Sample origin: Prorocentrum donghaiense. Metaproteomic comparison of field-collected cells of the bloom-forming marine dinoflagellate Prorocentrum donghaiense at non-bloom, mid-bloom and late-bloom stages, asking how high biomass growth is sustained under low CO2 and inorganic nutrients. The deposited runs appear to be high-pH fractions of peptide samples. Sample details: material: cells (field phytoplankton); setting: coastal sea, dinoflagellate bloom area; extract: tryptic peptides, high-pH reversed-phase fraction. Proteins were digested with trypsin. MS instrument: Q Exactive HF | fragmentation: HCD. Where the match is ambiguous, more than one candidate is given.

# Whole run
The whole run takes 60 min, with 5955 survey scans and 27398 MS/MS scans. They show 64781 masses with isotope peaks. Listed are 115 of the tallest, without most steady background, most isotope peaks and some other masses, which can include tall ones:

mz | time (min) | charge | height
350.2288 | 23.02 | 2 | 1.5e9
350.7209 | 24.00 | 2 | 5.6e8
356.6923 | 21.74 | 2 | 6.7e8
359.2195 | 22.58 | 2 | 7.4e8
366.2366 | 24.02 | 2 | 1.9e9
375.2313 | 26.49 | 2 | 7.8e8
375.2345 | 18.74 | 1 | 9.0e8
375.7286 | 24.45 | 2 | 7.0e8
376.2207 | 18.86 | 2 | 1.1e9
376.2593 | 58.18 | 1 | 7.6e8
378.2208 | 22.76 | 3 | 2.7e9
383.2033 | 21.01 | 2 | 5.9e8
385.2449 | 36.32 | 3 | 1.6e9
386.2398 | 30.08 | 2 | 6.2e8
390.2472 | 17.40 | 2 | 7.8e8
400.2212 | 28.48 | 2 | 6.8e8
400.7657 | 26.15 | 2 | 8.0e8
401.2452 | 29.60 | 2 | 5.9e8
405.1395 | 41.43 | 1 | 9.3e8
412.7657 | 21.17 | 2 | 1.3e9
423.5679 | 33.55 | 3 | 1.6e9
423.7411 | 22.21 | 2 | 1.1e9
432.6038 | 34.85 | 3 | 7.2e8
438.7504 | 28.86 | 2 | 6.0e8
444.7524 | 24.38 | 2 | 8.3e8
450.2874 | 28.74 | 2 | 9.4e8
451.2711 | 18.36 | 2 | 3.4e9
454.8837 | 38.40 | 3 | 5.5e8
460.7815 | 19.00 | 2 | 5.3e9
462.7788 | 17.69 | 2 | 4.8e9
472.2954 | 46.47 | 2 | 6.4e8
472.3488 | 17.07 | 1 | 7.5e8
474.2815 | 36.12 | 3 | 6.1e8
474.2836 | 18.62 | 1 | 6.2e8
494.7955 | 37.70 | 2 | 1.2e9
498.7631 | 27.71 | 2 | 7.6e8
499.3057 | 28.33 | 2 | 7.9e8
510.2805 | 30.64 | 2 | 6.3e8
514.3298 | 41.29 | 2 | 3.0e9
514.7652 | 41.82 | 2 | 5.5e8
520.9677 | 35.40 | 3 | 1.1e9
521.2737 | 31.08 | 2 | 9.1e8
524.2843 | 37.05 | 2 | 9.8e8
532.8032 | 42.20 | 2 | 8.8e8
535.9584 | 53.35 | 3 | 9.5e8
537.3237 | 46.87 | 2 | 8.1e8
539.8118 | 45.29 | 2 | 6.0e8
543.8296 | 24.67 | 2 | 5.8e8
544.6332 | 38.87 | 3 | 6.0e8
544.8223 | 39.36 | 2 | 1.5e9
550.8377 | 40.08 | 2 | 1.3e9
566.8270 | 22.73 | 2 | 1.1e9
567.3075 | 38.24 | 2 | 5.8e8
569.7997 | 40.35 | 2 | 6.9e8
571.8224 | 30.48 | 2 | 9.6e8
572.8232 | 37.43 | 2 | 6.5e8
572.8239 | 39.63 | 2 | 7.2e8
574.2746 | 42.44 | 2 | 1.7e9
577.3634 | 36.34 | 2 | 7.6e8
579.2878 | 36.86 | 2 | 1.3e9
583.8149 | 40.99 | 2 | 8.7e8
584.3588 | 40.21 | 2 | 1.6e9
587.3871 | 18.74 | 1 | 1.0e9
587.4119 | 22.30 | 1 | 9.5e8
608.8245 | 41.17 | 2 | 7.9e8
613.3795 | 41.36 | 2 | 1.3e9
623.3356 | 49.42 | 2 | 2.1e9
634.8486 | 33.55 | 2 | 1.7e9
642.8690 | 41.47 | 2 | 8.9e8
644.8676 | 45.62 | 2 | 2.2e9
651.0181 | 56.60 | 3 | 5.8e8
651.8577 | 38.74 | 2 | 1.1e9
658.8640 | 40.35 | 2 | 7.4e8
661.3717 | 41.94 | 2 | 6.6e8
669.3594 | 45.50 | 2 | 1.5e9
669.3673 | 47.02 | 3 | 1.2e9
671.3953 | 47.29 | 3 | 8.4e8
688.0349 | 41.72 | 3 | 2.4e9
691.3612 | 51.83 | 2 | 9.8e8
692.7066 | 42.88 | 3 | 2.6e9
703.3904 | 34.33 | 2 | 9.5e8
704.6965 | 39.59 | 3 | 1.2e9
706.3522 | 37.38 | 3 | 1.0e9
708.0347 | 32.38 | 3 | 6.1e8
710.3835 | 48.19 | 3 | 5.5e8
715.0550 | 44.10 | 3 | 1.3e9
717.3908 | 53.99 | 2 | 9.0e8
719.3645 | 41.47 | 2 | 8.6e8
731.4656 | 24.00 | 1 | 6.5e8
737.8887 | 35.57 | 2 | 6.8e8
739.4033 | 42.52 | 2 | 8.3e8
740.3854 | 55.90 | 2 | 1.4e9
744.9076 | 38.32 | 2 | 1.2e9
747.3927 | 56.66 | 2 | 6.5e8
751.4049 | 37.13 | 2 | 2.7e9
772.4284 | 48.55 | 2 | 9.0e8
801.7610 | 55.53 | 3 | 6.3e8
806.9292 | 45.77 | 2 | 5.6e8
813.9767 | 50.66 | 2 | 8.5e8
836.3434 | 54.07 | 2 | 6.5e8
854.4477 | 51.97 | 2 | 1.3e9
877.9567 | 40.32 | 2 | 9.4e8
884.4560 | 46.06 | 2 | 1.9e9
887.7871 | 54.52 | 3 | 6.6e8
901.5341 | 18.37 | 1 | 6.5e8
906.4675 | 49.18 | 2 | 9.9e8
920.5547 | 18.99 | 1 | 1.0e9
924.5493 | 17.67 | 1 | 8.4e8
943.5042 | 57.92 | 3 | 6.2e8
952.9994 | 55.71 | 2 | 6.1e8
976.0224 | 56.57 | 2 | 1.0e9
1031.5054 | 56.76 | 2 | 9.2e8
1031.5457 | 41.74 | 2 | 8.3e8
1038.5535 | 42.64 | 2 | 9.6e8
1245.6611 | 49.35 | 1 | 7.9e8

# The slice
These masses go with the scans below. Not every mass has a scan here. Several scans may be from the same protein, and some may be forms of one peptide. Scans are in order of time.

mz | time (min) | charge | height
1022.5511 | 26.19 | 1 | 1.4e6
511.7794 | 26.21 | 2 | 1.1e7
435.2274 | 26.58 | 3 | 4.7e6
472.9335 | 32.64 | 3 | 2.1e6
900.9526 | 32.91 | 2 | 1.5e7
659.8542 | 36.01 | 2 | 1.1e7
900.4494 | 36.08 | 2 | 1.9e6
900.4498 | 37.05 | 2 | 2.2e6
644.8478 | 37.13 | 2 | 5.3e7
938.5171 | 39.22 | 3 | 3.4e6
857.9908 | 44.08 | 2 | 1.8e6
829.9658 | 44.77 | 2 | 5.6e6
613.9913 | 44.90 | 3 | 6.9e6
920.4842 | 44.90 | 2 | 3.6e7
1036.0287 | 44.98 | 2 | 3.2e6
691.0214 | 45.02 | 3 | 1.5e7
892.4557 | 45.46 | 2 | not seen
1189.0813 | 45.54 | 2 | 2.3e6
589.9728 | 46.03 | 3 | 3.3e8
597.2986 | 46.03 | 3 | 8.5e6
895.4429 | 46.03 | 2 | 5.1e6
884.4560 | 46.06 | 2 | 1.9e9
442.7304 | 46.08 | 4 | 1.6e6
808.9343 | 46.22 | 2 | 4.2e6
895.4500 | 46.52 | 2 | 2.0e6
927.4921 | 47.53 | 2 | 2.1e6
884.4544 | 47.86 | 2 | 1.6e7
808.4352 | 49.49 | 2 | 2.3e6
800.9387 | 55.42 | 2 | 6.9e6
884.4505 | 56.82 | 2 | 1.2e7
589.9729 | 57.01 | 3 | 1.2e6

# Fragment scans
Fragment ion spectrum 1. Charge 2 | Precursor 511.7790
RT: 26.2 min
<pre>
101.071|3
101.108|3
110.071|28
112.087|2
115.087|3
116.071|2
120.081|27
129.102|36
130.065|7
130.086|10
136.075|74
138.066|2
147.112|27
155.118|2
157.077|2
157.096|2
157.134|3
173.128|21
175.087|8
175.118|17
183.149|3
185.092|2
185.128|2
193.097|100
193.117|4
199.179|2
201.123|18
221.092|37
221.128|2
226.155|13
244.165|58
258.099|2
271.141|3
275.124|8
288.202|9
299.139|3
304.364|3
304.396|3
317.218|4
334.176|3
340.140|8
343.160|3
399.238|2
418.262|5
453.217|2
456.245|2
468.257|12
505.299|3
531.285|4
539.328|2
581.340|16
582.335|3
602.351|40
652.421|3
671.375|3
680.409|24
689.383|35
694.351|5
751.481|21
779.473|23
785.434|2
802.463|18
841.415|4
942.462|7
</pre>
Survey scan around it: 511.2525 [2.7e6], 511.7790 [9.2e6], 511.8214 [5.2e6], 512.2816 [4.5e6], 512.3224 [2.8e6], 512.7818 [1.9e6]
Fragment matches: y1 +K 147.11, y3 +GL 317.22, y4 +T 418.26, y5 +S 505.30, y6 +P 602.35, y7 +S 689.38, y8 +L 802.46, b2 +GY 221.09, b3 +L 334.18, y1-H2O 129.10, y1-NH3 130.09, y7-H2O 671.38, y8-NH3 785.43, a2 193.10, SP-CO internal 157.10, LS-CO internal 173.13, SP internal 185.09, LS internal 201.12, PSTG internal 343.16, PSTGL internal 456.25, imm K 101.11, imm Y 136.08
Best candidate: GYLSPSTGLK - 99%

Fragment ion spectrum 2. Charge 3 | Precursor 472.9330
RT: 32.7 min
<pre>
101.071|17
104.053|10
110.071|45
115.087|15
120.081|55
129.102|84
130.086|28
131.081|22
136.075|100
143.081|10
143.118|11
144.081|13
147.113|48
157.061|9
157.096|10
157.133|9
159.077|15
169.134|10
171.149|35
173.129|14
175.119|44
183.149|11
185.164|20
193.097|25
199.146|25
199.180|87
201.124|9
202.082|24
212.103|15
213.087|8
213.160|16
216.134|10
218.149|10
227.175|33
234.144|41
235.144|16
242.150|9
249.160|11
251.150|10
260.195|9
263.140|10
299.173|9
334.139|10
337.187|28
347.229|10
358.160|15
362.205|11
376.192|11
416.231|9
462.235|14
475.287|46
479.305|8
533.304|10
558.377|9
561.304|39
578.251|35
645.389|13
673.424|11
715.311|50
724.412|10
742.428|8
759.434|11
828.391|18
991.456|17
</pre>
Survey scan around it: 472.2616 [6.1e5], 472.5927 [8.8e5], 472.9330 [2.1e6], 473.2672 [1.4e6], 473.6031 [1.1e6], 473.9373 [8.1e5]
Fragment matches: y1 +K 147.11, y2 +S 234.14, y3 +I 347.23, y5 +GA 475.29, y7 +GL 645.39, y8 +N 759.43, b4 462.24, b5 +V 561.30, y1-H2O 129.10, y1-NH3 130.09, y2-H2O 216.13, y4-NH3++ 201.12, a5 533.30, LGA internal 242.15, GLGA internal 299.17, FAD internal 334.14, imm F 120.08
Best candidate: KFADVPNGLGAISK - 50% or KFADVPNGLGALSK - 50%
The I/L forms fit the peaks equally well.

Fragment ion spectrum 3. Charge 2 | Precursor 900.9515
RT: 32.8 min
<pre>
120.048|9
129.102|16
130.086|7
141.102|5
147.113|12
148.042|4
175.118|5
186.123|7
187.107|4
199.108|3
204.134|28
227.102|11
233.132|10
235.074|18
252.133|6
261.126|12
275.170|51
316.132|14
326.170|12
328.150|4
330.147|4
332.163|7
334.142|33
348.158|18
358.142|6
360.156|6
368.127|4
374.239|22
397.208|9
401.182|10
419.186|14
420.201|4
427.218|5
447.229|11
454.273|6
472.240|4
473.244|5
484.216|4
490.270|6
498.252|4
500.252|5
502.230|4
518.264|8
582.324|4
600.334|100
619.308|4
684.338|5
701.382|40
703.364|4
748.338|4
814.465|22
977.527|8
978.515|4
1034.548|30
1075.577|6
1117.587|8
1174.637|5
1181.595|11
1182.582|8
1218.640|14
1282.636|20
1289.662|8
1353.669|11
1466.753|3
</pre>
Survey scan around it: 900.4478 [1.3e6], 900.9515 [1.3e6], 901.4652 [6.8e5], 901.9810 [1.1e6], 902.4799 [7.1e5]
Fragment matches: y1 +K 147.11, y2 +G 204.13, y11 1181.60, y12 +T 1282.64, y13 +A 1353.67, y14 +L 1466.75, b2 +VS 187.11, b3 +M(ox) 334.14, b4 +L 447.23, b5 +A 518.26, b6 +T 619.31, y1-H2O 129.10, y1-NH3 130.09, y2-H2O 186.12, b3-H2O 316.13, b5-H2O 500.25, a5 490.27, PEV internal 326.17, TPE internal 328.15, SM(ox)L-H2O internal 330.15, M(ox)LA internal 332.16, SM(ox)L internal 348.16, TPEV internal 427.22
Best candidate: VSM(ox)LATMGYITPEVSGK picked at isotope +1 - 90%

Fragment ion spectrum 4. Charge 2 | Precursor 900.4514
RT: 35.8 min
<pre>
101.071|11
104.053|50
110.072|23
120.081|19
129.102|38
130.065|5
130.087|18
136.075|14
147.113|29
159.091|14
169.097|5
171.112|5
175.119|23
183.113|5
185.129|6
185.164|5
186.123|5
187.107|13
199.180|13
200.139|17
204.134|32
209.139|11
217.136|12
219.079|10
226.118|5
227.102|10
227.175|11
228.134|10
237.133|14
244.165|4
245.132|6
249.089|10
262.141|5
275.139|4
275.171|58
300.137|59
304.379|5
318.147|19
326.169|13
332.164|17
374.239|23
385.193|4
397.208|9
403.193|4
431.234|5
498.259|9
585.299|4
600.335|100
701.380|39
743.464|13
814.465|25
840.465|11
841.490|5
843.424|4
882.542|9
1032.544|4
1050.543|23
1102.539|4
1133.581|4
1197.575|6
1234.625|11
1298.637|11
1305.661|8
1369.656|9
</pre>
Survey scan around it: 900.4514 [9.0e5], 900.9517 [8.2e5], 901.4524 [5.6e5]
Fragment matches: y1 +K 147.11, y2 +G 204.13, y3 +A 275.17, y4 +V 374.24, y6 +PE 600.34, y7 +T 701.38, y8 +I 814.47, y11 +M(diox)GY 1197.58, y12 +T 1298.64, y13 +A 1369.66, b2 +VS 187.11, b3 +M 318.15, b4 +L 431.23, y1-H2O 129.10, y1-NH3 130.09, y2-H2O 186.12, b2-H2O 169.10, b3-H2O 300.14, b6-H2O 585.30, VA internal 171.11, LA internal 185.13, ML-CO internal 217.14, SM internal 219.08, PE internal 227.10, VAG internal 228.13, ML internal 245.13, PEV internal 326.17, SML internal 332.16, PEVA internal 397.21, imm M 104.05, imm Y 136.08
Best candidate: VSMLATM(diox)GYITPEVAGK - 90%

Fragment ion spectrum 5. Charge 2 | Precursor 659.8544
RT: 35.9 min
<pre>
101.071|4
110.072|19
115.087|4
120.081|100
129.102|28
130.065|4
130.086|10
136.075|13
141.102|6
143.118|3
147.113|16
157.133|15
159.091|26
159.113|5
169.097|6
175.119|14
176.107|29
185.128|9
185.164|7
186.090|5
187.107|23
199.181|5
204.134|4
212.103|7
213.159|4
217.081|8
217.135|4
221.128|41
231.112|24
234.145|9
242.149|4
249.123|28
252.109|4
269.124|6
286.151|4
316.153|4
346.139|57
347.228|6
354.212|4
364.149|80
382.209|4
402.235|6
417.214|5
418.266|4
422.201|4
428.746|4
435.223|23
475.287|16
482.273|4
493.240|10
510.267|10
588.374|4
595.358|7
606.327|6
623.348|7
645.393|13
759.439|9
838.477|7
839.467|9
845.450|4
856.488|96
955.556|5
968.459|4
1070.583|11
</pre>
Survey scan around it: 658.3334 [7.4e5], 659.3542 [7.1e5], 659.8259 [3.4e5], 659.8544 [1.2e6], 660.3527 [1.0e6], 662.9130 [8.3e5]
Fragment matches: y1 +K 147.11, y2 +S 234.15, y3 +L 347.23, y4 +A 418.27, y5 +G 475.29, y6 +L 588.37, y7 +G 645.39, y8 +N 759.44, y9 +P 856.49, y9++ 428.75, y10 +V 955.56, y11 +D 1070.58, b2 +FT 249.12, b3 +D 364.15, y1-H2O 129.10, y1-NH3 130.09, y9-H2O 838.48, y9-NH3 839.47, b2-H2O 231.11, b3-H2O 346.14, a2 221.13, AL-CO internal 157.13, AL internal 185.13, PN internal 212.10, TD internal 217.08, LGA internal 242.15, PNG internal 269.12, PNGL internal 382.21, PNGLGA internal 510.27, imm F 120.08
Best candidate: FTDVPNGLGALSK - 99%

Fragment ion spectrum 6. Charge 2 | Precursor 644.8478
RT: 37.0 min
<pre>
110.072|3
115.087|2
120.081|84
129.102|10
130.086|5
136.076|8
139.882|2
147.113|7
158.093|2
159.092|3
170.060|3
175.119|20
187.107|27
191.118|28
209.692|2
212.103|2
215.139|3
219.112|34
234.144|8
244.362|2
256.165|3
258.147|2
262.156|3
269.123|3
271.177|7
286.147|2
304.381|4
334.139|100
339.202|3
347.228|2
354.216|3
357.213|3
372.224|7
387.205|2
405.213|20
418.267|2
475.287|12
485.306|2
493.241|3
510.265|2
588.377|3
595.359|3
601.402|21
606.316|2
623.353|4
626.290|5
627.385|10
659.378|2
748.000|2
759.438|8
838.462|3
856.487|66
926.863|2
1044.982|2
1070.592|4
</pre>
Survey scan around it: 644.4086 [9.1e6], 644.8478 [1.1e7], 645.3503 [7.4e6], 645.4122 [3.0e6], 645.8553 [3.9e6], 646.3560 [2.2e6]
Fragment matches: y1 +K 147.11, y2 +S 234.14, y3 +I 347.23, y4 +A 418.27, y5 +G 475.29, y6 +L 588.38, y8 +NG 759.44, y9 +P 856.49, y11 +DV 1070.59, b2 +FA 219.11, b3 +D 334.14, y1-H2O 129.10, y1-NH3 130.09, y7-H2O 627.39, b6-H2O 626.29, a2 191.12, PN internal 212.10, PNG internal 269.12, PNGLGA internal 510.27, imm F 120.08
Best candidate: FADVPNGLGAISK - 50% or FADVPNGLGALSK - 50%
The I/L forms fit the peaks equally well.

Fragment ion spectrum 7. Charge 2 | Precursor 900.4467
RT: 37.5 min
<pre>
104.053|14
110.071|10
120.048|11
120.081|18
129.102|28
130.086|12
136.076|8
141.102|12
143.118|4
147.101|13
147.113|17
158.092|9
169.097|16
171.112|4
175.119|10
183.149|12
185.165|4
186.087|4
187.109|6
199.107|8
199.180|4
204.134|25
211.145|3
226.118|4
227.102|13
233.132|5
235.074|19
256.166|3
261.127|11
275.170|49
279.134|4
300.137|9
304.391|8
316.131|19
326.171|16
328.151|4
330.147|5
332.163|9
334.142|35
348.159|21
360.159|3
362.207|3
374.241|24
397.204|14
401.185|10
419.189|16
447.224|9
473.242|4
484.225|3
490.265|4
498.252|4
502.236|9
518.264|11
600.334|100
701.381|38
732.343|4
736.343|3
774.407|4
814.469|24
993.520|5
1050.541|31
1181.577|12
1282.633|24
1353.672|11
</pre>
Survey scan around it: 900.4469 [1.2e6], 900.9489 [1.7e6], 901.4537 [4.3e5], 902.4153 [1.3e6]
Fragment matches: none
Best candidate: unassigned

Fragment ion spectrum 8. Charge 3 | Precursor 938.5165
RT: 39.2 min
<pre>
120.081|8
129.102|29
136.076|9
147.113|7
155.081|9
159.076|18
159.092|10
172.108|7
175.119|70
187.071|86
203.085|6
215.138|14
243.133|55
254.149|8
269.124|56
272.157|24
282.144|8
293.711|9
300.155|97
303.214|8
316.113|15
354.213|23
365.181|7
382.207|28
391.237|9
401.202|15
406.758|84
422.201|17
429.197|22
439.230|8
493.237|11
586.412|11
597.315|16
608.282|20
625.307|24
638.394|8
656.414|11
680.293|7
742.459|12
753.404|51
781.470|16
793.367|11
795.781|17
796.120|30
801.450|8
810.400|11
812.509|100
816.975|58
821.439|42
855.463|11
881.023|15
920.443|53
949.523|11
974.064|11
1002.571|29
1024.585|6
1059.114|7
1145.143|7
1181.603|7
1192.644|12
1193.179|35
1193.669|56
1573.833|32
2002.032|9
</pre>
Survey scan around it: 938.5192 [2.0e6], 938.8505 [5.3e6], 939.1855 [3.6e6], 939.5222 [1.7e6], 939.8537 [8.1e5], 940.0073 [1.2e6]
Fragment matches: y1 +R 175.12, y2 +K 303.21, y4 +IR(me) 586.41, y4++ 293.71, y6 +PE 812.51, y6++ 406.76, y8 +PD 1024.59, y14++ 816.98, y15++ +K 881.02, y16++ +W 974.06, y17++ +G 1002.57, y18++ +L 1059.11, y21++ +PGN 1193.18, b2 +GE 187.07, b3 +L 300.16, b4 +E 429.20, b8 810.40, b11 +GWK 1181.60, b19 2002.03, b3-H2O 282.14, b7-NH3 680.29, b8-NH3 793.37, a2 159.08, a3 272.16, a4 401.20, PG internal 155.08, LT internal 215.14, EL internal 243.13, PGN internal 269.12, PGNL internal 382.21, PGNLG internal 439.23, PGNLGW internal 625.31, PEIR(me)K internal 638.39, imm W 159.09
Best candidate: GELEPGNLGWKPPLLTSPDPEIR(me)KR - 60% or GELEPGNLGWKPPLLTSPDPEIRK(me)R - 15% or GELEPGNLGWKPPLLTSPDPE(me)IRKR - 10%
Localization is not certain.

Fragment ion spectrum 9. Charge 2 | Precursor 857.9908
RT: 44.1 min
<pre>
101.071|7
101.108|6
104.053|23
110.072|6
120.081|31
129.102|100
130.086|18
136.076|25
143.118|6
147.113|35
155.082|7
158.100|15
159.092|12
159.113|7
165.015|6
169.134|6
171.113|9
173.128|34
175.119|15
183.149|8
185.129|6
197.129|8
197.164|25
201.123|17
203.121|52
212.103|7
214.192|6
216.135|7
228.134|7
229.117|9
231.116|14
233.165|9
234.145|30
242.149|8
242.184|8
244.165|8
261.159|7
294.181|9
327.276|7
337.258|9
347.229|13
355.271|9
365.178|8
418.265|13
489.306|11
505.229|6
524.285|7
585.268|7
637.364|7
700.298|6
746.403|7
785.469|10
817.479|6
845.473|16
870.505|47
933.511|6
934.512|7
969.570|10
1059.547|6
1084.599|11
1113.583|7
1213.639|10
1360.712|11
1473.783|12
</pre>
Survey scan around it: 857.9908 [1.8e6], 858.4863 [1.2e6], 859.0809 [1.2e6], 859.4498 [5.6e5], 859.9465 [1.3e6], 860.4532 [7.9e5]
Fragment matches: y1 +K 147.11, y2 +S 234.15, y3 +L 347.23, y4 +A 418.27, y5 +A 489.31, y9 870.51, y10 +V 969.57, y11 +D 1084.60, y12 +E 1213.64, y13 +F 1360.71, y14 +L 1473.78, b2 +KI 242.18, b3 +L 355.27, b6 +FED 746.40, b7 +V 845.47, b10 +PNG 1113.58, y1-H2O 129.10, y1-NH3 130.09, y2-H2O 216.14, b3-H2O 337.26, a1 101.11, a2 214.19, a3 327.28, a7 817.48, GLA internal 242.15, LFED internal 505.23, PNGLAA internal 524.29, imm F 120.08
Best candidate: KILFEDVPNGLAALSK - 99%

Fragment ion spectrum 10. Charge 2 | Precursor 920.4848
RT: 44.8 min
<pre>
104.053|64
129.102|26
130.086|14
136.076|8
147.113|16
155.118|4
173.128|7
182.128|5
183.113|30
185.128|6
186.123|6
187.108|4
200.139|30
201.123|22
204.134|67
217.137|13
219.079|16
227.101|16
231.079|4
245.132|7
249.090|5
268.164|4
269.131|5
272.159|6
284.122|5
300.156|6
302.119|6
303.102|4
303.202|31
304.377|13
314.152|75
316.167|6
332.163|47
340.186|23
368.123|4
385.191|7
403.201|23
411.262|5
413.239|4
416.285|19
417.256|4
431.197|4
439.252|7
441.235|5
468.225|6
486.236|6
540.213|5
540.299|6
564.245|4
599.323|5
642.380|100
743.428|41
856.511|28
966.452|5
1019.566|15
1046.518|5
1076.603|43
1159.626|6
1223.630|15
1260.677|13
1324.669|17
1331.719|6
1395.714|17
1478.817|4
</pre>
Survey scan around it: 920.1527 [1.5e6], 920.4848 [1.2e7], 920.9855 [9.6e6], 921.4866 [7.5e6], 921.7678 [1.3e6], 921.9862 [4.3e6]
Fragment matches: y1 +K 147.11, y2 +G 204.13, y3 +V 303.20, y4 +L 416.29, y6 +PE 642.38, y7 +T 743.43, y8 +I 856.51, y9 +Y 1019.57, y10 +G 1076.60, y11 +M(ox) 1223.63, y12 +T 1324.67, y13 +A 1395.71, b2 +IS 201.12, b3 +M 332.16, y1-H2O 129.10, y1-NH3 130.09, y2-H2O 186.12, y2-NH3 187.11, y11-CH4SO 1159.63, y12-CH4SO 1260.68, y13-CH4SO 1331.72, b2-H2O 183.11, b3-H2O 314.15, b6-H2O 599.32, a2 173.13, LA internal 185.13, ML-CO internal 217.14, SM internal 219.08, PE internal 227.10, TM(ox)-H2O internal 231.08, ML internal 245.13, TM(ox) internal 249.09, MLA internal 316.17, PEL internal 340.19, M(ox)GY internal 368.12, SMLA internal 403.20, PELV internal 439.25, ITPE internal 441.24, imm M 104.05, imm Y 136.08
Best candidate: ISMLATM(ox)GYITPELVGK - 99%

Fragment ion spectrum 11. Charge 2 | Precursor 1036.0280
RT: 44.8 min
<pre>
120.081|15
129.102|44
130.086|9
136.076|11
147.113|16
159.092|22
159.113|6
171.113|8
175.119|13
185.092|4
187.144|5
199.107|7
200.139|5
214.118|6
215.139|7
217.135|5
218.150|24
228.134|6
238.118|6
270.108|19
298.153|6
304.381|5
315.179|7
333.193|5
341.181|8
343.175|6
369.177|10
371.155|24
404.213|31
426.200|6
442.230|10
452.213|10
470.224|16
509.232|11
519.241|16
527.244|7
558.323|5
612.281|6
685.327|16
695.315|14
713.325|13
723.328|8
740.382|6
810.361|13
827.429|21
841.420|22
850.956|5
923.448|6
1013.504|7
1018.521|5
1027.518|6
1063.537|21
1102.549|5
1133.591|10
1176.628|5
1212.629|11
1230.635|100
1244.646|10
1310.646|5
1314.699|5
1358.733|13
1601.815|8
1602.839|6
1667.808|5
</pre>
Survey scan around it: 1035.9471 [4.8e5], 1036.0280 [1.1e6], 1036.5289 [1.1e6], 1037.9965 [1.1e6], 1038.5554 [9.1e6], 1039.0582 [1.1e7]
Fragment matches: y1 +K 147.11, y2 +A 218.15, y4 +GE 404.21, y5 +D 519.24, y7 +GF 723.33, y8 +S 810.36, y9 +L 923.45, y11 +PL 1133.59, y12 +P 1230.64, y13 +K 1358.73, y15 +GW 1601.82, y16++ +V 850.96, b2 +TP 199.11, b4 +GD 371.16, b5 +V 470.22, b6 +G 527.24, b7 +W 713.33, b8 +K 841.42, y1-H2O 129.10, y1-NH3 130.09, y2-H2O 200.14, y10-H2O 1018.52, y12-H2O 1212.63, b3-H2O 238.12, b5-H2O 452.21, b6-H2O 509.23, b7-H2O 695.32, a2 171.11, a3 228.13, a5 442.23, a7 685.33, precursor-NH3++ 1027.52, PGD internal 270.11, WK internal 315.18, VGW internal 343.18, PGDV internal 369.18, PGDVG internal 426.20, PGDVGW internal 612.28, imm F 120.08, imm W 159.09
Best candidate: TPGDVGWKPPLLSGFDGEAK - 99%

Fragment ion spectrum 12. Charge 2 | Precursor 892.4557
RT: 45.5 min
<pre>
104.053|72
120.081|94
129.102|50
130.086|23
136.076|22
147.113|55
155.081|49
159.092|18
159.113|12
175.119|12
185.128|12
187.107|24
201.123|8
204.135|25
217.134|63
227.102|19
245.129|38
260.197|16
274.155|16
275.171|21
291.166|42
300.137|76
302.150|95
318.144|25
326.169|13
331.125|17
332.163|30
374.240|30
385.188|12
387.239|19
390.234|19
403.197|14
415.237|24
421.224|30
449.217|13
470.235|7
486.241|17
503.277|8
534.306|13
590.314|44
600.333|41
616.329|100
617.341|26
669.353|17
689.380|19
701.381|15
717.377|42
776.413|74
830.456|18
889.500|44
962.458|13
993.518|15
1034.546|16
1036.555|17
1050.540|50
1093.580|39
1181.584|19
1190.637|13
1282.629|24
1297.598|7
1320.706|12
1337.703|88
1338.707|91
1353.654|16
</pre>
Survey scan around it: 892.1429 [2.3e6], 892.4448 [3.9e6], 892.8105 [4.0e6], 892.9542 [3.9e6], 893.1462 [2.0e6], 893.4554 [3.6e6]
Fragment matches: y1 +K 147.11, y2 +G 204.14, y3 +S 291.17, y4 +V 390.23, y6 +PE 616.33, y7 +T 717.38, y8 +I 830.46, y9 +Y 993.52, y10 +G 1050.54, y11 +M 1181.58, y12 +T 1282.63, y13 +A 1353.65, b2 +VS 187.11, b3 +M 318.14, y1-H2O 129.10, y1-NH3 130.09, b3-H2O 300.14, a2 159.11, PEV internal 326.17, SML internal 332.16, SMLA internal 403.20, imm M 104.05, imm Y 136.08
Best candidate: VSMLATMGYITPEVSGK - 85% or another sequence or form - 15%

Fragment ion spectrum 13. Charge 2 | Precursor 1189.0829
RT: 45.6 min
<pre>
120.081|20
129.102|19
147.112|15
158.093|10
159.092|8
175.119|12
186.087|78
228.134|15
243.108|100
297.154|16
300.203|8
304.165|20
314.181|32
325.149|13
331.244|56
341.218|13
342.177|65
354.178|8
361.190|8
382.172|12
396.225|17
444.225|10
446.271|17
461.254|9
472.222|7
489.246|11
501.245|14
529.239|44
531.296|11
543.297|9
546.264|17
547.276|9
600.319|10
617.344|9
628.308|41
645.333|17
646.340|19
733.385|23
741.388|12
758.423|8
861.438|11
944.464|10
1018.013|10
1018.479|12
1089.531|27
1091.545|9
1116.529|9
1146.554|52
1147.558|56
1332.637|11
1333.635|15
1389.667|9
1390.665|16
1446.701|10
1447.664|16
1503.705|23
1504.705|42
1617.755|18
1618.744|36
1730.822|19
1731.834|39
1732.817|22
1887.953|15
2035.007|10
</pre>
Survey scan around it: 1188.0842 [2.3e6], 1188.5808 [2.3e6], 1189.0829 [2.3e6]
Fragment matches: y1 +K 147.11, y12 1390.67, y13 +G 1447.66, y14 +G 1504.71, y15 +N 1618.74, y16 +L 1731.83, y18++ +GV 944.46, y19 +F 2035.01, y19++ 1018.01, b2 +NA 186.09, b3 +G 243.11, b4 +V 342.18, b5 +F 489.25, b6 +G 546.26, b7 +V 645.33, b8 +L 758.42, y1-H2O 129.10, b4-NH3 325.15, b5-NH3 472.22, b6-NH3 529.24, b7-NH3 628.31, b8-NH3 741.39, a2 158.09, a4 314.18, a5 461.25, a7 617.34, LN internal 228.13, GVF internal 304.17, GVFG internal 361.19, imm F 120.08, imm W 159.09, b7 M+1 646.34
Best candidate: NAGVFGVLNGGSWGPM(ox)QNAEARK picked at isotope +1 - 55% or NAGVFGVLNGGSW(ox)GPMQNAEARK picked at isotope +1 - 40%
Localization is not certain.

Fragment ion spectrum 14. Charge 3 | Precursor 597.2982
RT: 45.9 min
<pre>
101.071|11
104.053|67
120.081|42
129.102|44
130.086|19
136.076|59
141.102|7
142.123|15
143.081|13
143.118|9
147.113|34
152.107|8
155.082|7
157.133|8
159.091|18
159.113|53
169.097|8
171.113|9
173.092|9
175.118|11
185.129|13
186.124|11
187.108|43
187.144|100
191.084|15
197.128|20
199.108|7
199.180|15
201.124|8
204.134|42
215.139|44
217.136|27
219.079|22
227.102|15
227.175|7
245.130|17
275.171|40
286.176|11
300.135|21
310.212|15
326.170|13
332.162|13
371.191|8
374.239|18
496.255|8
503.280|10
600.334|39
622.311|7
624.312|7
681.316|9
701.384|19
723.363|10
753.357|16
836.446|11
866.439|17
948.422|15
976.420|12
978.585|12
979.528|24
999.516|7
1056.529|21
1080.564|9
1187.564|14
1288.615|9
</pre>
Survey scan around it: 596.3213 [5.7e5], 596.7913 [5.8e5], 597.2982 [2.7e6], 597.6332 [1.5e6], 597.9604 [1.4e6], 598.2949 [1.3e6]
Compared with scan 4, the neutral mass is about 10.02 Da lighter. Recurring here: that scan's b2, y1, y2, y3 and y4. Moved by the same mass: that scan's y11 to 1187.56, y12 to 1288.62.
Fragment matches: y1 +K 147.11, y2 +G 204.13, y3 +A 275.17, y4 +V 374.24, y6 +PE(na) 622.31, y7 +T 723.36, y8 +I 836.45, y9 +Y 999.52, y10 +G 1056.53, y11 +M 1187.56, y12 +T 1288.62, b2 +VS 187.11, y1-H2O 129.10, y1-NH3 130.09, y2-H2O 186.12, b2-H2O 169.10, b3-H2O 300.14, a2 159.11, LAT internal 286.18, SML internal 332.16, imm M 104.05, imm Y 136.08
Best candidate: VSMLATMGYITPEVAGK plus a sodium ion in place of a proton (+21.982 Da), site not determined - 90%

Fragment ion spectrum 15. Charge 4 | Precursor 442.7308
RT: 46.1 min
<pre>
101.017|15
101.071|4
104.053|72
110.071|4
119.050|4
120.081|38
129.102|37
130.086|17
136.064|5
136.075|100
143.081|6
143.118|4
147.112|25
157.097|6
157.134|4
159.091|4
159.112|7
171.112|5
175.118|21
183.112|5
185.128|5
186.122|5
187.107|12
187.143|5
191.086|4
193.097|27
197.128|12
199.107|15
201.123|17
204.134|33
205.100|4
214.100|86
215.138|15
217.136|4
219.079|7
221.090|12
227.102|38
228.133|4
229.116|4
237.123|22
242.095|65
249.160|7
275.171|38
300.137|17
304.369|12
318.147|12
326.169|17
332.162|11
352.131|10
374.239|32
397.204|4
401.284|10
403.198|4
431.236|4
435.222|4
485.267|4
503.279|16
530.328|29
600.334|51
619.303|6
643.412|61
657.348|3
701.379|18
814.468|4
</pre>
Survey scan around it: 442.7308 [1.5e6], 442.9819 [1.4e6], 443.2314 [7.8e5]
Relative to scan 14, the neutral mass is about 21.98 Da lighter. The peaks in common include that scan's b2, y1, y2, y3 and y4. Moved by the same mass: that scan's y6 to 600.33, y7 to 701.38, y8 to 814.47.
Fragment matches: y1 +K 147.11, y2 +G 204.13, y3 +A 275.17, y4 +V 374.24, y5 +E 503.28, y6 +P 600.33, y7 +T 701.38, y8 +I 814.47, b2 +VS 187.11, b3 +M 318.15, b4 +L 431.24, y1-H2O 129.10, y1-NH3 130.09, y2-H2O 186.12, y5-H2O 485.27, b3-H2O 300.14, a2 159.11, VAG internal 228.13, PEV internal 326.17, SML internal 332.16, MGY internal 352.13, PEVA internal 397.20, SMLA internal 403.20, GYIT internal 435.22, imm M 104.05, imm Y 136.08
Best candidate: VSMLATMGYITPEVAGK - 99%

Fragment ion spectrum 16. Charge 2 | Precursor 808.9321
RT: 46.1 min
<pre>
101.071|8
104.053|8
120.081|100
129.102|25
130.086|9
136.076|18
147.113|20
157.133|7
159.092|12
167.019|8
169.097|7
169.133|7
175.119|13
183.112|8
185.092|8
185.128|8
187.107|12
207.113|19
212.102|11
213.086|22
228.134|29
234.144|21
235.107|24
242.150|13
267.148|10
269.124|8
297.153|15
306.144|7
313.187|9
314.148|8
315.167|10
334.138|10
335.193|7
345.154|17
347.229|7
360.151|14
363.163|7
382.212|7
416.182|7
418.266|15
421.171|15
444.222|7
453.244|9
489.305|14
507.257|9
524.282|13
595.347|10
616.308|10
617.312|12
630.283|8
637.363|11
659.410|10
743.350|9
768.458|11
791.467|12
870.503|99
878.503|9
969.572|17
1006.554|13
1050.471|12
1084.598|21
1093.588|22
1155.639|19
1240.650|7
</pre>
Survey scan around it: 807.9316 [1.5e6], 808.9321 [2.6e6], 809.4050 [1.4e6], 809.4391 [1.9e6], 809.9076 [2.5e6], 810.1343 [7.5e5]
Fragment matches: y1 +K 147.11, y2 +S 234.14, y3 +L 347.23, y4 +A 418.27, y5 +A 489.31, y7 +GL 659.41, y9 +PN 870.50, y10 +V 969.57, y11 +D 1084.60, y12 +A 1155.64, b3 +AGV 228.13, b4 +S 315.17, y1-H2O 129.10, y1-NH3 130.09, b4-H2O 297.15, b5-H2O 444.22, b7-H2O 630.28, a2 101.07, LA-CO internal 157.13, VS-H2O internal 169.10, LA internal 185.13, VS internal 187.11, SF-CO internal 207.11, PN internal 212.10, SF internal 235.11, GLA internal 242.15, PNG internal 269.12, SFA internal 306.14, GLAA internal 313.19, FAD internal 334.14, SFAD internal 421.17, PNGLA internal 453.24, PNGLAA internal 524.28, imm F 120.08
Best candidate: AGVSFADVPNGLAALSK - 99%

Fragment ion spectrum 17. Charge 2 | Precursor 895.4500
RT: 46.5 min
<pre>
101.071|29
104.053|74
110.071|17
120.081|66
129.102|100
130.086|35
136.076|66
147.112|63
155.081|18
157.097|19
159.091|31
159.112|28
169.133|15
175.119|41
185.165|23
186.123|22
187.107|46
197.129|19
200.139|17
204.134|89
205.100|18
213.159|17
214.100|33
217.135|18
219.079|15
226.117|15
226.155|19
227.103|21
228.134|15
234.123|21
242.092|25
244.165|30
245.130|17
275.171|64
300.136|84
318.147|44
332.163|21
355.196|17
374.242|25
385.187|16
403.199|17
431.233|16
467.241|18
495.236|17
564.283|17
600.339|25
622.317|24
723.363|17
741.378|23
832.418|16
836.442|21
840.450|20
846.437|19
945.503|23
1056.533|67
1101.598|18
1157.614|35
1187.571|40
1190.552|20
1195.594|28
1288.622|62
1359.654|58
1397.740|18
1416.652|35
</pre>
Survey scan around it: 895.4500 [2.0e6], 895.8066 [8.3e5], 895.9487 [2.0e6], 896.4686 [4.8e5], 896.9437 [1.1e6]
The same neutral mass as scan 14, at another charge. Recurring here: scan 14's y3, y4, y6, y7, y8, y10, y11 and y12.
Fragment matches: y1 +K 147.11, y2 +G 204.13, y3 +A 275.17, y4 +V 374.24, y6 +PE(na) 622.32, y7 +T 723.36, y8 +I 836.44, y10 +GY 1056.53, y11 +M 1187.57, y12 +T 1288.62, y13 +A 1359.65, b2 +VS 187.11, b3 +M 318.15, b4 +L 431.23, b13 1416.65, y1-H2O 129.10, y1-NH3 130.09, y2-H2O 186.12, b3-H2O 300.14, a2 159.11, ML-CO internal 217.14, SM internal 219.08, VAG internal 228.13, ML internal 245.13, SML internal 332.16, SMLA internal 403.20, imm M 104.05, imm Y 136.08
Best candidate: VSMLATMGYITPEVAGK and a sodium ion in place of a proton (+21.982 Da), position not fixed by the fragments - 90%

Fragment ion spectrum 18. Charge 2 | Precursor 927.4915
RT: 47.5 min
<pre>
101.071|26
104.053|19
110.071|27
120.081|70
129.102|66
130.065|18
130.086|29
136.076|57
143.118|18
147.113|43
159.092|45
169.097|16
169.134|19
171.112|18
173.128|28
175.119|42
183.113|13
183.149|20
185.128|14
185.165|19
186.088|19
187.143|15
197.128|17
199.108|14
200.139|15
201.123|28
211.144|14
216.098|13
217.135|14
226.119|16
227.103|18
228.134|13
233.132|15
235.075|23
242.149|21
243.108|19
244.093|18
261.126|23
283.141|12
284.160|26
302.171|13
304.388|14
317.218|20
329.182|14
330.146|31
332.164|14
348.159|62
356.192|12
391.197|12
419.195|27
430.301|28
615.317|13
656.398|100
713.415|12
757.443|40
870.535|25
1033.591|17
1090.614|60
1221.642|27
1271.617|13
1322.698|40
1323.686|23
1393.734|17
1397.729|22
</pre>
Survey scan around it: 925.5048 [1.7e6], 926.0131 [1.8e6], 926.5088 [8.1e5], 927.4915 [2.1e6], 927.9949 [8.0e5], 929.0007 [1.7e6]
Fragment matches: none
Best candidate: no confident match

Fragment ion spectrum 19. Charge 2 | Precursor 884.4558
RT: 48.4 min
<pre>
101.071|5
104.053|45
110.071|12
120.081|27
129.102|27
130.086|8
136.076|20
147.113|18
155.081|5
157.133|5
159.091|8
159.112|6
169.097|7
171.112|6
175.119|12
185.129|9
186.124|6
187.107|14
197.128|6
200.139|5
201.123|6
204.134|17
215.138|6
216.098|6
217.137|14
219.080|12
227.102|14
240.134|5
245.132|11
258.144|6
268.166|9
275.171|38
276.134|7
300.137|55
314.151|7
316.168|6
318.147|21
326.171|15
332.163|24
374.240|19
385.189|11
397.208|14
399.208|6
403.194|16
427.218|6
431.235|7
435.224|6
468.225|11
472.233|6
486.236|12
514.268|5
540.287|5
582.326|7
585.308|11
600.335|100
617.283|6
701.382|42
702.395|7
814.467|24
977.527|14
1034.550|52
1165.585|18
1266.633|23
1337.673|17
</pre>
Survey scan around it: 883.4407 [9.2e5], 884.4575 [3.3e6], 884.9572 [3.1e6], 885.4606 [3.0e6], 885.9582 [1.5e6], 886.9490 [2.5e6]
The same neutral mass as scan 15, at another charge, but 2 min later. Recurring here: that scan's b4, y1, y2, y3, y4, y6, y7 and y8.
Fragment matches: y1 +K 147.11, y2 +G 204.13, y3 +A 275.17, y4 +V 374.24, y6 +PE 600.34, y7 +T 701.38, y8 +I 814.47, y9 +Y 977.53, y10 +G 1034.55, y11 +M 1165.59, y12 +T 1266.63, y13 +A 1337.67, b2 +VS 187.11, b3 +M 318.15, b4 +L 431.24, y1-H2O 129.10, y1-NH3 130.09, y2-H2O 186.12, y3-NH3 258.14, y6-H2O 582.33, b2-H2O 169.10, b3-H2O 300.14, b6-H2O 585.31, a2 159.11, LA-CO internal 157.13, VA internal 171.11, LA internal 185.13, IT-H2O internal 197.13, IT internal 215.14, ML-CO internal 217.14, SM internal 219.08, PE internal 227.10, ML internal 245.13, SML-H2O internal 314.15, MLA internal 316.17, PEV internal 326.17, SML internal 332.16, PEVA internal 397.21, TPEV internal 427.22, GYIT internal 435.22, imm M 104.05, imm Y 136.08
Best candidate: VSMLATMGYITPEVAGK - 99%

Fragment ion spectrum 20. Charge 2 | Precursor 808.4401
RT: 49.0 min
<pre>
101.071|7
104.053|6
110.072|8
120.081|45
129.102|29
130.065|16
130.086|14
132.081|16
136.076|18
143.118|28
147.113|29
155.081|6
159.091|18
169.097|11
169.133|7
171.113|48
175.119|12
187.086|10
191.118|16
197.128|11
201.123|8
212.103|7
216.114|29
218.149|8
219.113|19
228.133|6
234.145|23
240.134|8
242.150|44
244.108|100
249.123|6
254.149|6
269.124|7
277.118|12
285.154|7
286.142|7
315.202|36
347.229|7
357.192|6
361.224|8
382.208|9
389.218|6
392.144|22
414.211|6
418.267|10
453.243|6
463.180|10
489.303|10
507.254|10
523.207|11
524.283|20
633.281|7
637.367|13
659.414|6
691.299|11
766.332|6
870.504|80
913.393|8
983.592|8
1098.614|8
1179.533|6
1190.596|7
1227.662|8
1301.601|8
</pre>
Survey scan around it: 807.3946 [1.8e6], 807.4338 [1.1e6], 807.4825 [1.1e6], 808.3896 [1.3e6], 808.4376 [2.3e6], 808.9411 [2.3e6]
Fragment matches: y1 +K 147.11, y2 +S 234.15, y3 +I 347.23, y4 +A 418.27, y5 +A 489.30, y7 +GL 659.41, y9 +PN 870.50, y10 +I 983.59, y11 +D 1098.61, y12 +E 1227.66, b2 +GL 171.11, b3 +A 242.15, b4 +F 389.22, y1-H2O 129.10, y1-NH3 130.09, a2 143.12, a4 361.22, PNG internal 269.12, NGL internal 285.15, IPNG internal 382.21, FED internal 392.14, PNGLA internal 453.24, AFED internal 463.18, PNGLAA internal 524.28, imm F 120.08
Best candidate: GLAFEDIPNGLAAISK - 99%

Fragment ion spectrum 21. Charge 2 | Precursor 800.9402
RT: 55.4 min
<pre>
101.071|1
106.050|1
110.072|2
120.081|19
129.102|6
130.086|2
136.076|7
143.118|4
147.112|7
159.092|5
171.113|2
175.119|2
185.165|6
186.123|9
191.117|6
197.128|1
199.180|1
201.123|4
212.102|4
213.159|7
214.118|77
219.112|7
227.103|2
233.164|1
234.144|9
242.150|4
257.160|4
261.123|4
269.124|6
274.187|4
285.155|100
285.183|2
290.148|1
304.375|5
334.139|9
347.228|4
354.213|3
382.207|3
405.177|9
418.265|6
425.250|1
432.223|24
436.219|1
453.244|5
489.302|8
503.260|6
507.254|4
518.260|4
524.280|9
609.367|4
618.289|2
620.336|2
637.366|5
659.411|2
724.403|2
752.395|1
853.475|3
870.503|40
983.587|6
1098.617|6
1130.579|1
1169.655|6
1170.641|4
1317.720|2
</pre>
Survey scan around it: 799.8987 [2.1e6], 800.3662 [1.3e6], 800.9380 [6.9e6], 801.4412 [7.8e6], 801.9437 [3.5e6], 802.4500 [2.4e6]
Fragment matches: y1 +K 147.11, y2 +S 234.14, y3 +I 347.23, y4 +A 418.27, y5 +A 489.30, y7 +GL 659.41, y9 +PN 870.50, y10 +I 983.59, y11 +D 1098.62, b2 +GL 171.11, b3 +A 242.15, b5 +FN 503.26, b6 +D 618.29, y1-H2O 129.10, y1-NH3 130.09, y9-NH3 853.48, a2 143.12, PNG internal 269.12, NGL internal 285.16, IPNG internal 382.21, PNGLA internal 453.24, PNGLAA internal 524.28, imm F 120.08
Best candidate: GLAFNDIPNGLAAISK - 99%

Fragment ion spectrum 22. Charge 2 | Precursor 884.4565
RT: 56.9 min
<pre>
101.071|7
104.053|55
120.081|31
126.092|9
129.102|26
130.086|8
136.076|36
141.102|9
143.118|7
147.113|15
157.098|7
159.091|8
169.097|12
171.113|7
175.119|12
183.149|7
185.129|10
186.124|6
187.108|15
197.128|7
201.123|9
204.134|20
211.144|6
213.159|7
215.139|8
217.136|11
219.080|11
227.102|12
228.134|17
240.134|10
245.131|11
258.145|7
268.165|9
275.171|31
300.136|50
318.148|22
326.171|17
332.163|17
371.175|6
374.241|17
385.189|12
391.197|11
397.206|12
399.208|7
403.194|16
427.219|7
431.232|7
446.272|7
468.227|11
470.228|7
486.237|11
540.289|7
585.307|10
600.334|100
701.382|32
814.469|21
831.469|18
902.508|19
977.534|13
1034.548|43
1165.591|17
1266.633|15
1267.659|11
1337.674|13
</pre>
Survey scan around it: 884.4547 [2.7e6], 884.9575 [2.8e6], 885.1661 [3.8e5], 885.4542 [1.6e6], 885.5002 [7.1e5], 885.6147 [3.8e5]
Same precursor as scan 19, but 9 min later. The peaks in common include scan 19's y6, y7, y8, y9, y10, y11, y12 and y13.
Fragment matches: y1 +K 147.11, y2 +G 204.13, y3 +A 275.17, y4 +V 374.24, y6 +PE 600.33, y7 +T 701.38, y8 +I 814.47, y9 +Y 977.53, y10 +G 1034.55, y11 +M 1165.59, y12 +T 1266.63, y13 +A 1337.67, b2 +VS 187.11, b3 +M 318.15, b4 +L 431.23, y1-H2O 129.10, y1-NH3 130.09, y2-H2O 186.12, y3-NH3 258.15, b2-H2O 169.10, b3-H2O 300.14, b6-H2O 585.31, VA-CO internal 143.12, VA internal 171.11, LA internal 185.13, IT-H2O internal 197.13, IT internal 215.14, ML-CO internal 217.14, SM internal 219.08, PE internal 227.10, VAG internal 228.13, ML internal 245.13, PEV internal 326.17, SML internal 332.16, PEVA internal 397.21, TPEV internal 427.22, imm M 104.05, imm Y 136.08
Best candidate: VSMLATMGYITPEVAGK - 99%

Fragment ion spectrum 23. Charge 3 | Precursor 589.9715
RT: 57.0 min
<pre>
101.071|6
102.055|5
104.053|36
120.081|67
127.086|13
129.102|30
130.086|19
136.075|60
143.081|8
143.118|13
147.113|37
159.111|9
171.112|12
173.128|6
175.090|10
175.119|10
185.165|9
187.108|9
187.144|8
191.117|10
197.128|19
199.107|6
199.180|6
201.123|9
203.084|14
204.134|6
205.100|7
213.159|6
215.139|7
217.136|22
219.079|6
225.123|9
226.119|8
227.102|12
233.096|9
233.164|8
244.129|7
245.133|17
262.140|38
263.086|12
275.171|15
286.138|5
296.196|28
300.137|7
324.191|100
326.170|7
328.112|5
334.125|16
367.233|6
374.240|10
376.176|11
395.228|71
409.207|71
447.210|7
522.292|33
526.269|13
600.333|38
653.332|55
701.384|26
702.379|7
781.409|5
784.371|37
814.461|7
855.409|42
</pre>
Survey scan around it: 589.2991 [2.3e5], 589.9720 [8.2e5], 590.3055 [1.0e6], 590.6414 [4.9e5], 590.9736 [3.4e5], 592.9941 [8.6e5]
The same neutral mass as scan 15, at another charge, but 11 min later. Shared peaks include that scan's b2, y1, y2, y3, y4, y6, y7 and y8.
Fragment matches: y1 +K 147.11, y2 +G 204.13, y3 +A 275.17, y4 +V 374.24, y6 +PE 600.33, y7 +T 701.38, y8 +I 814.46, b2 +VS 187.11, y1-H2O 129.10, y1-NH3 130.09, b3-H2O 300.14, a2 159.11, PEV internal 326.17, imm E 102.06, imm M 104.05, imm Y 136.08
Best candidate: VSMLATMGYITPEVAGK - 99%

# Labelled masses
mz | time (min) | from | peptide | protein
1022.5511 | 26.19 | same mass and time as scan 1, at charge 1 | GYLSPSTGLK | a variant or close relative of Uncharacterized protein (A0ABN9QZ43)
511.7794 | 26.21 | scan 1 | GYLSPSTGLK | a variant or close relative of Uncharacterized protein (A0ABN9QZ43)
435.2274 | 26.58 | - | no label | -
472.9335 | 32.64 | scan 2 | KFADVPNGLGAISK (I or L uncertain) | a variant or close relative of Uncharacterized protein (A0ABN9QZ43)
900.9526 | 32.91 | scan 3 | VSM(ox)LATMGYITPEVSGK picked at isotope +1 | a variant or close relative of Uncharacterized protein (A0ABN9QZ43)
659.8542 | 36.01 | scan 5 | FTDVPNGLGALSK | a variant or close relative of Uncharacterized protein (A0ABN9QZ43)
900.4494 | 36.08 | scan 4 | VSMLATM(diox)GYITPEVAGK | a variant or close relative of Uncharacterized protein (A0ABN9QZ43)
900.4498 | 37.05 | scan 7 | no label | -
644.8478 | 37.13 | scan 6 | FADVPNGLGAISK (I or L uncertain) | a variant or close relative of Uncharacterized protein (A0ABN9QZ43)
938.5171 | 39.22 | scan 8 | GELEPGNLGWKPPLLTSPDPEIR(me)KR (site uncertain) | a variant or close relative of Uncharacterized protein (A0ABN9QZ43)
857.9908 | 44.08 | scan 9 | KILFEDVPNGLAALSK | a variant or close relative of Uncharacterized protein (A0ABN9QZ43)
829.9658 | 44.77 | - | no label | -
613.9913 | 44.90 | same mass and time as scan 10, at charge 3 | ISMLATM(ox)GYITPELVGK | a variant or close relative of Uncharacterized protein (A0ABN9QZ43)
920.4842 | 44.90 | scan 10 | ISMLATM(ox)GYITPELVGK | a variant or close relative of Uncharacterized protein (A0ABN9QZ43)
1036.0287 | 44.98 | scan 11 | TPGDVGWKPPLLSGFDGEAK | a variant or close relative of Uncharacterized protein (A0ABN9QZ43)
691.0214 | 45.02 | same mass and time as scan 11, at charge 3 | TPGDVGWKPPLLSGFDGEAK | a variant or close relative of Uncharacterized protein (A0ABN9QZ43)
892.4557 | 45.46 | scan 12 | VSMLATMGYITPEVSGK | a variant or close relative of Uncharacterized protein (A0ABN9QZ43)
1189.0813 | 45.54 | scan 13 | NAGVFGVLNGGSWGPM(ox)QNAEARK picked at isotope +1 (site uncertain) | a variant or close relative of Uncharacterized protein (A0ABN9QZ43)
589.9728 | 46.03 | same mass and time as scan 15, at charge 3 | VSMLATMGYITPEVAGK | a variant or close relative of Uncharacterized protein (A0ABN9QZ43)
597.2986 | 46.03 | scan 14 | VSMLATMGYITPEVAGK and a sodium ion in place of a proton (+21.982 Da), position not fixed by the fragments | a variant or close relative of Uncharacterized protein (A0ABN9QZ43)
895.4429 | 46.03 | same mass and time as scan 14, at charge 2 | VSMLATMGYITPEVAGK + a sodium ion in place of a proton (+21.982 Da) (site open) | a variant or close relative of Uncharacterized protein (A0ABN9QZ43)
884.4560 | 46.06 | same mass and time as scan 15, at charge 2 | VSMLATMGYITPEVAGK | a variant or close relative of Uncharacterized protein (A0ABN9QZ43)
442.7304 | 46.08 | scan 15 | VSMLATMGYITPEVAGK | a variant or close relative of Uncharacterized protein (A0ABN9QZ43)
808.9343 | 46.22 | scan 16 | AGVSFADVPNGLAALSK | a variant or close relative of Uncharacterized protein (A0ABN9QZ43)
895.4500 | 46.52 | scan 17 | VSMLATMGYITPEVAGK with a sodium ion in place of a proton (+21.982 Da) (unlocalised) | a variant or close relative of Uncharacterized protein (A0ABN9QZ43)
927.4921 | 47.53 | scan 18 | no label | -
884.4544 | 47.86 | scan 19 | VSMLATMGYITPEVAGK | a variant or close relative of Uncharacterized protein (A0ABN9QZ43)
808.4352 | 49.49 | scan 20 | GLAFEDIPNGLAAISK | a variant or close relative of Uncharacterized protein (A0ABN9QZ43)
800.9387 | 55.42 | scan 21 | GLAFNDIPNGLAAISK | a variant or close relative of Uncharacterized protein (A0ABN9QZ43)
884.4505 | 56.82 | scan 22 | VSMLATMGYITPEVAGK | a variant or close relative of Uncharacterized protein (A0ABN9QZ43)
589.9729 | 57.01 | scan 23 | VSMLATMGYITPEVAGK | a variant or close relative of Uncharacterized protein (A0ABN9QZ43)

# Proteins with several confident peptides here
- Scans 1, 2, 3, 4, 5, 6, 8, 9, 10, 11, 12, 13, 14, 15, 16, 17, 19, 20, 21, 22 and 23: 14 peptides of Uncharacterized protein (PCOR1329_LOCUS16203, A0ABN9QZ43, Prorocentrum cordatum) or of its close relatives.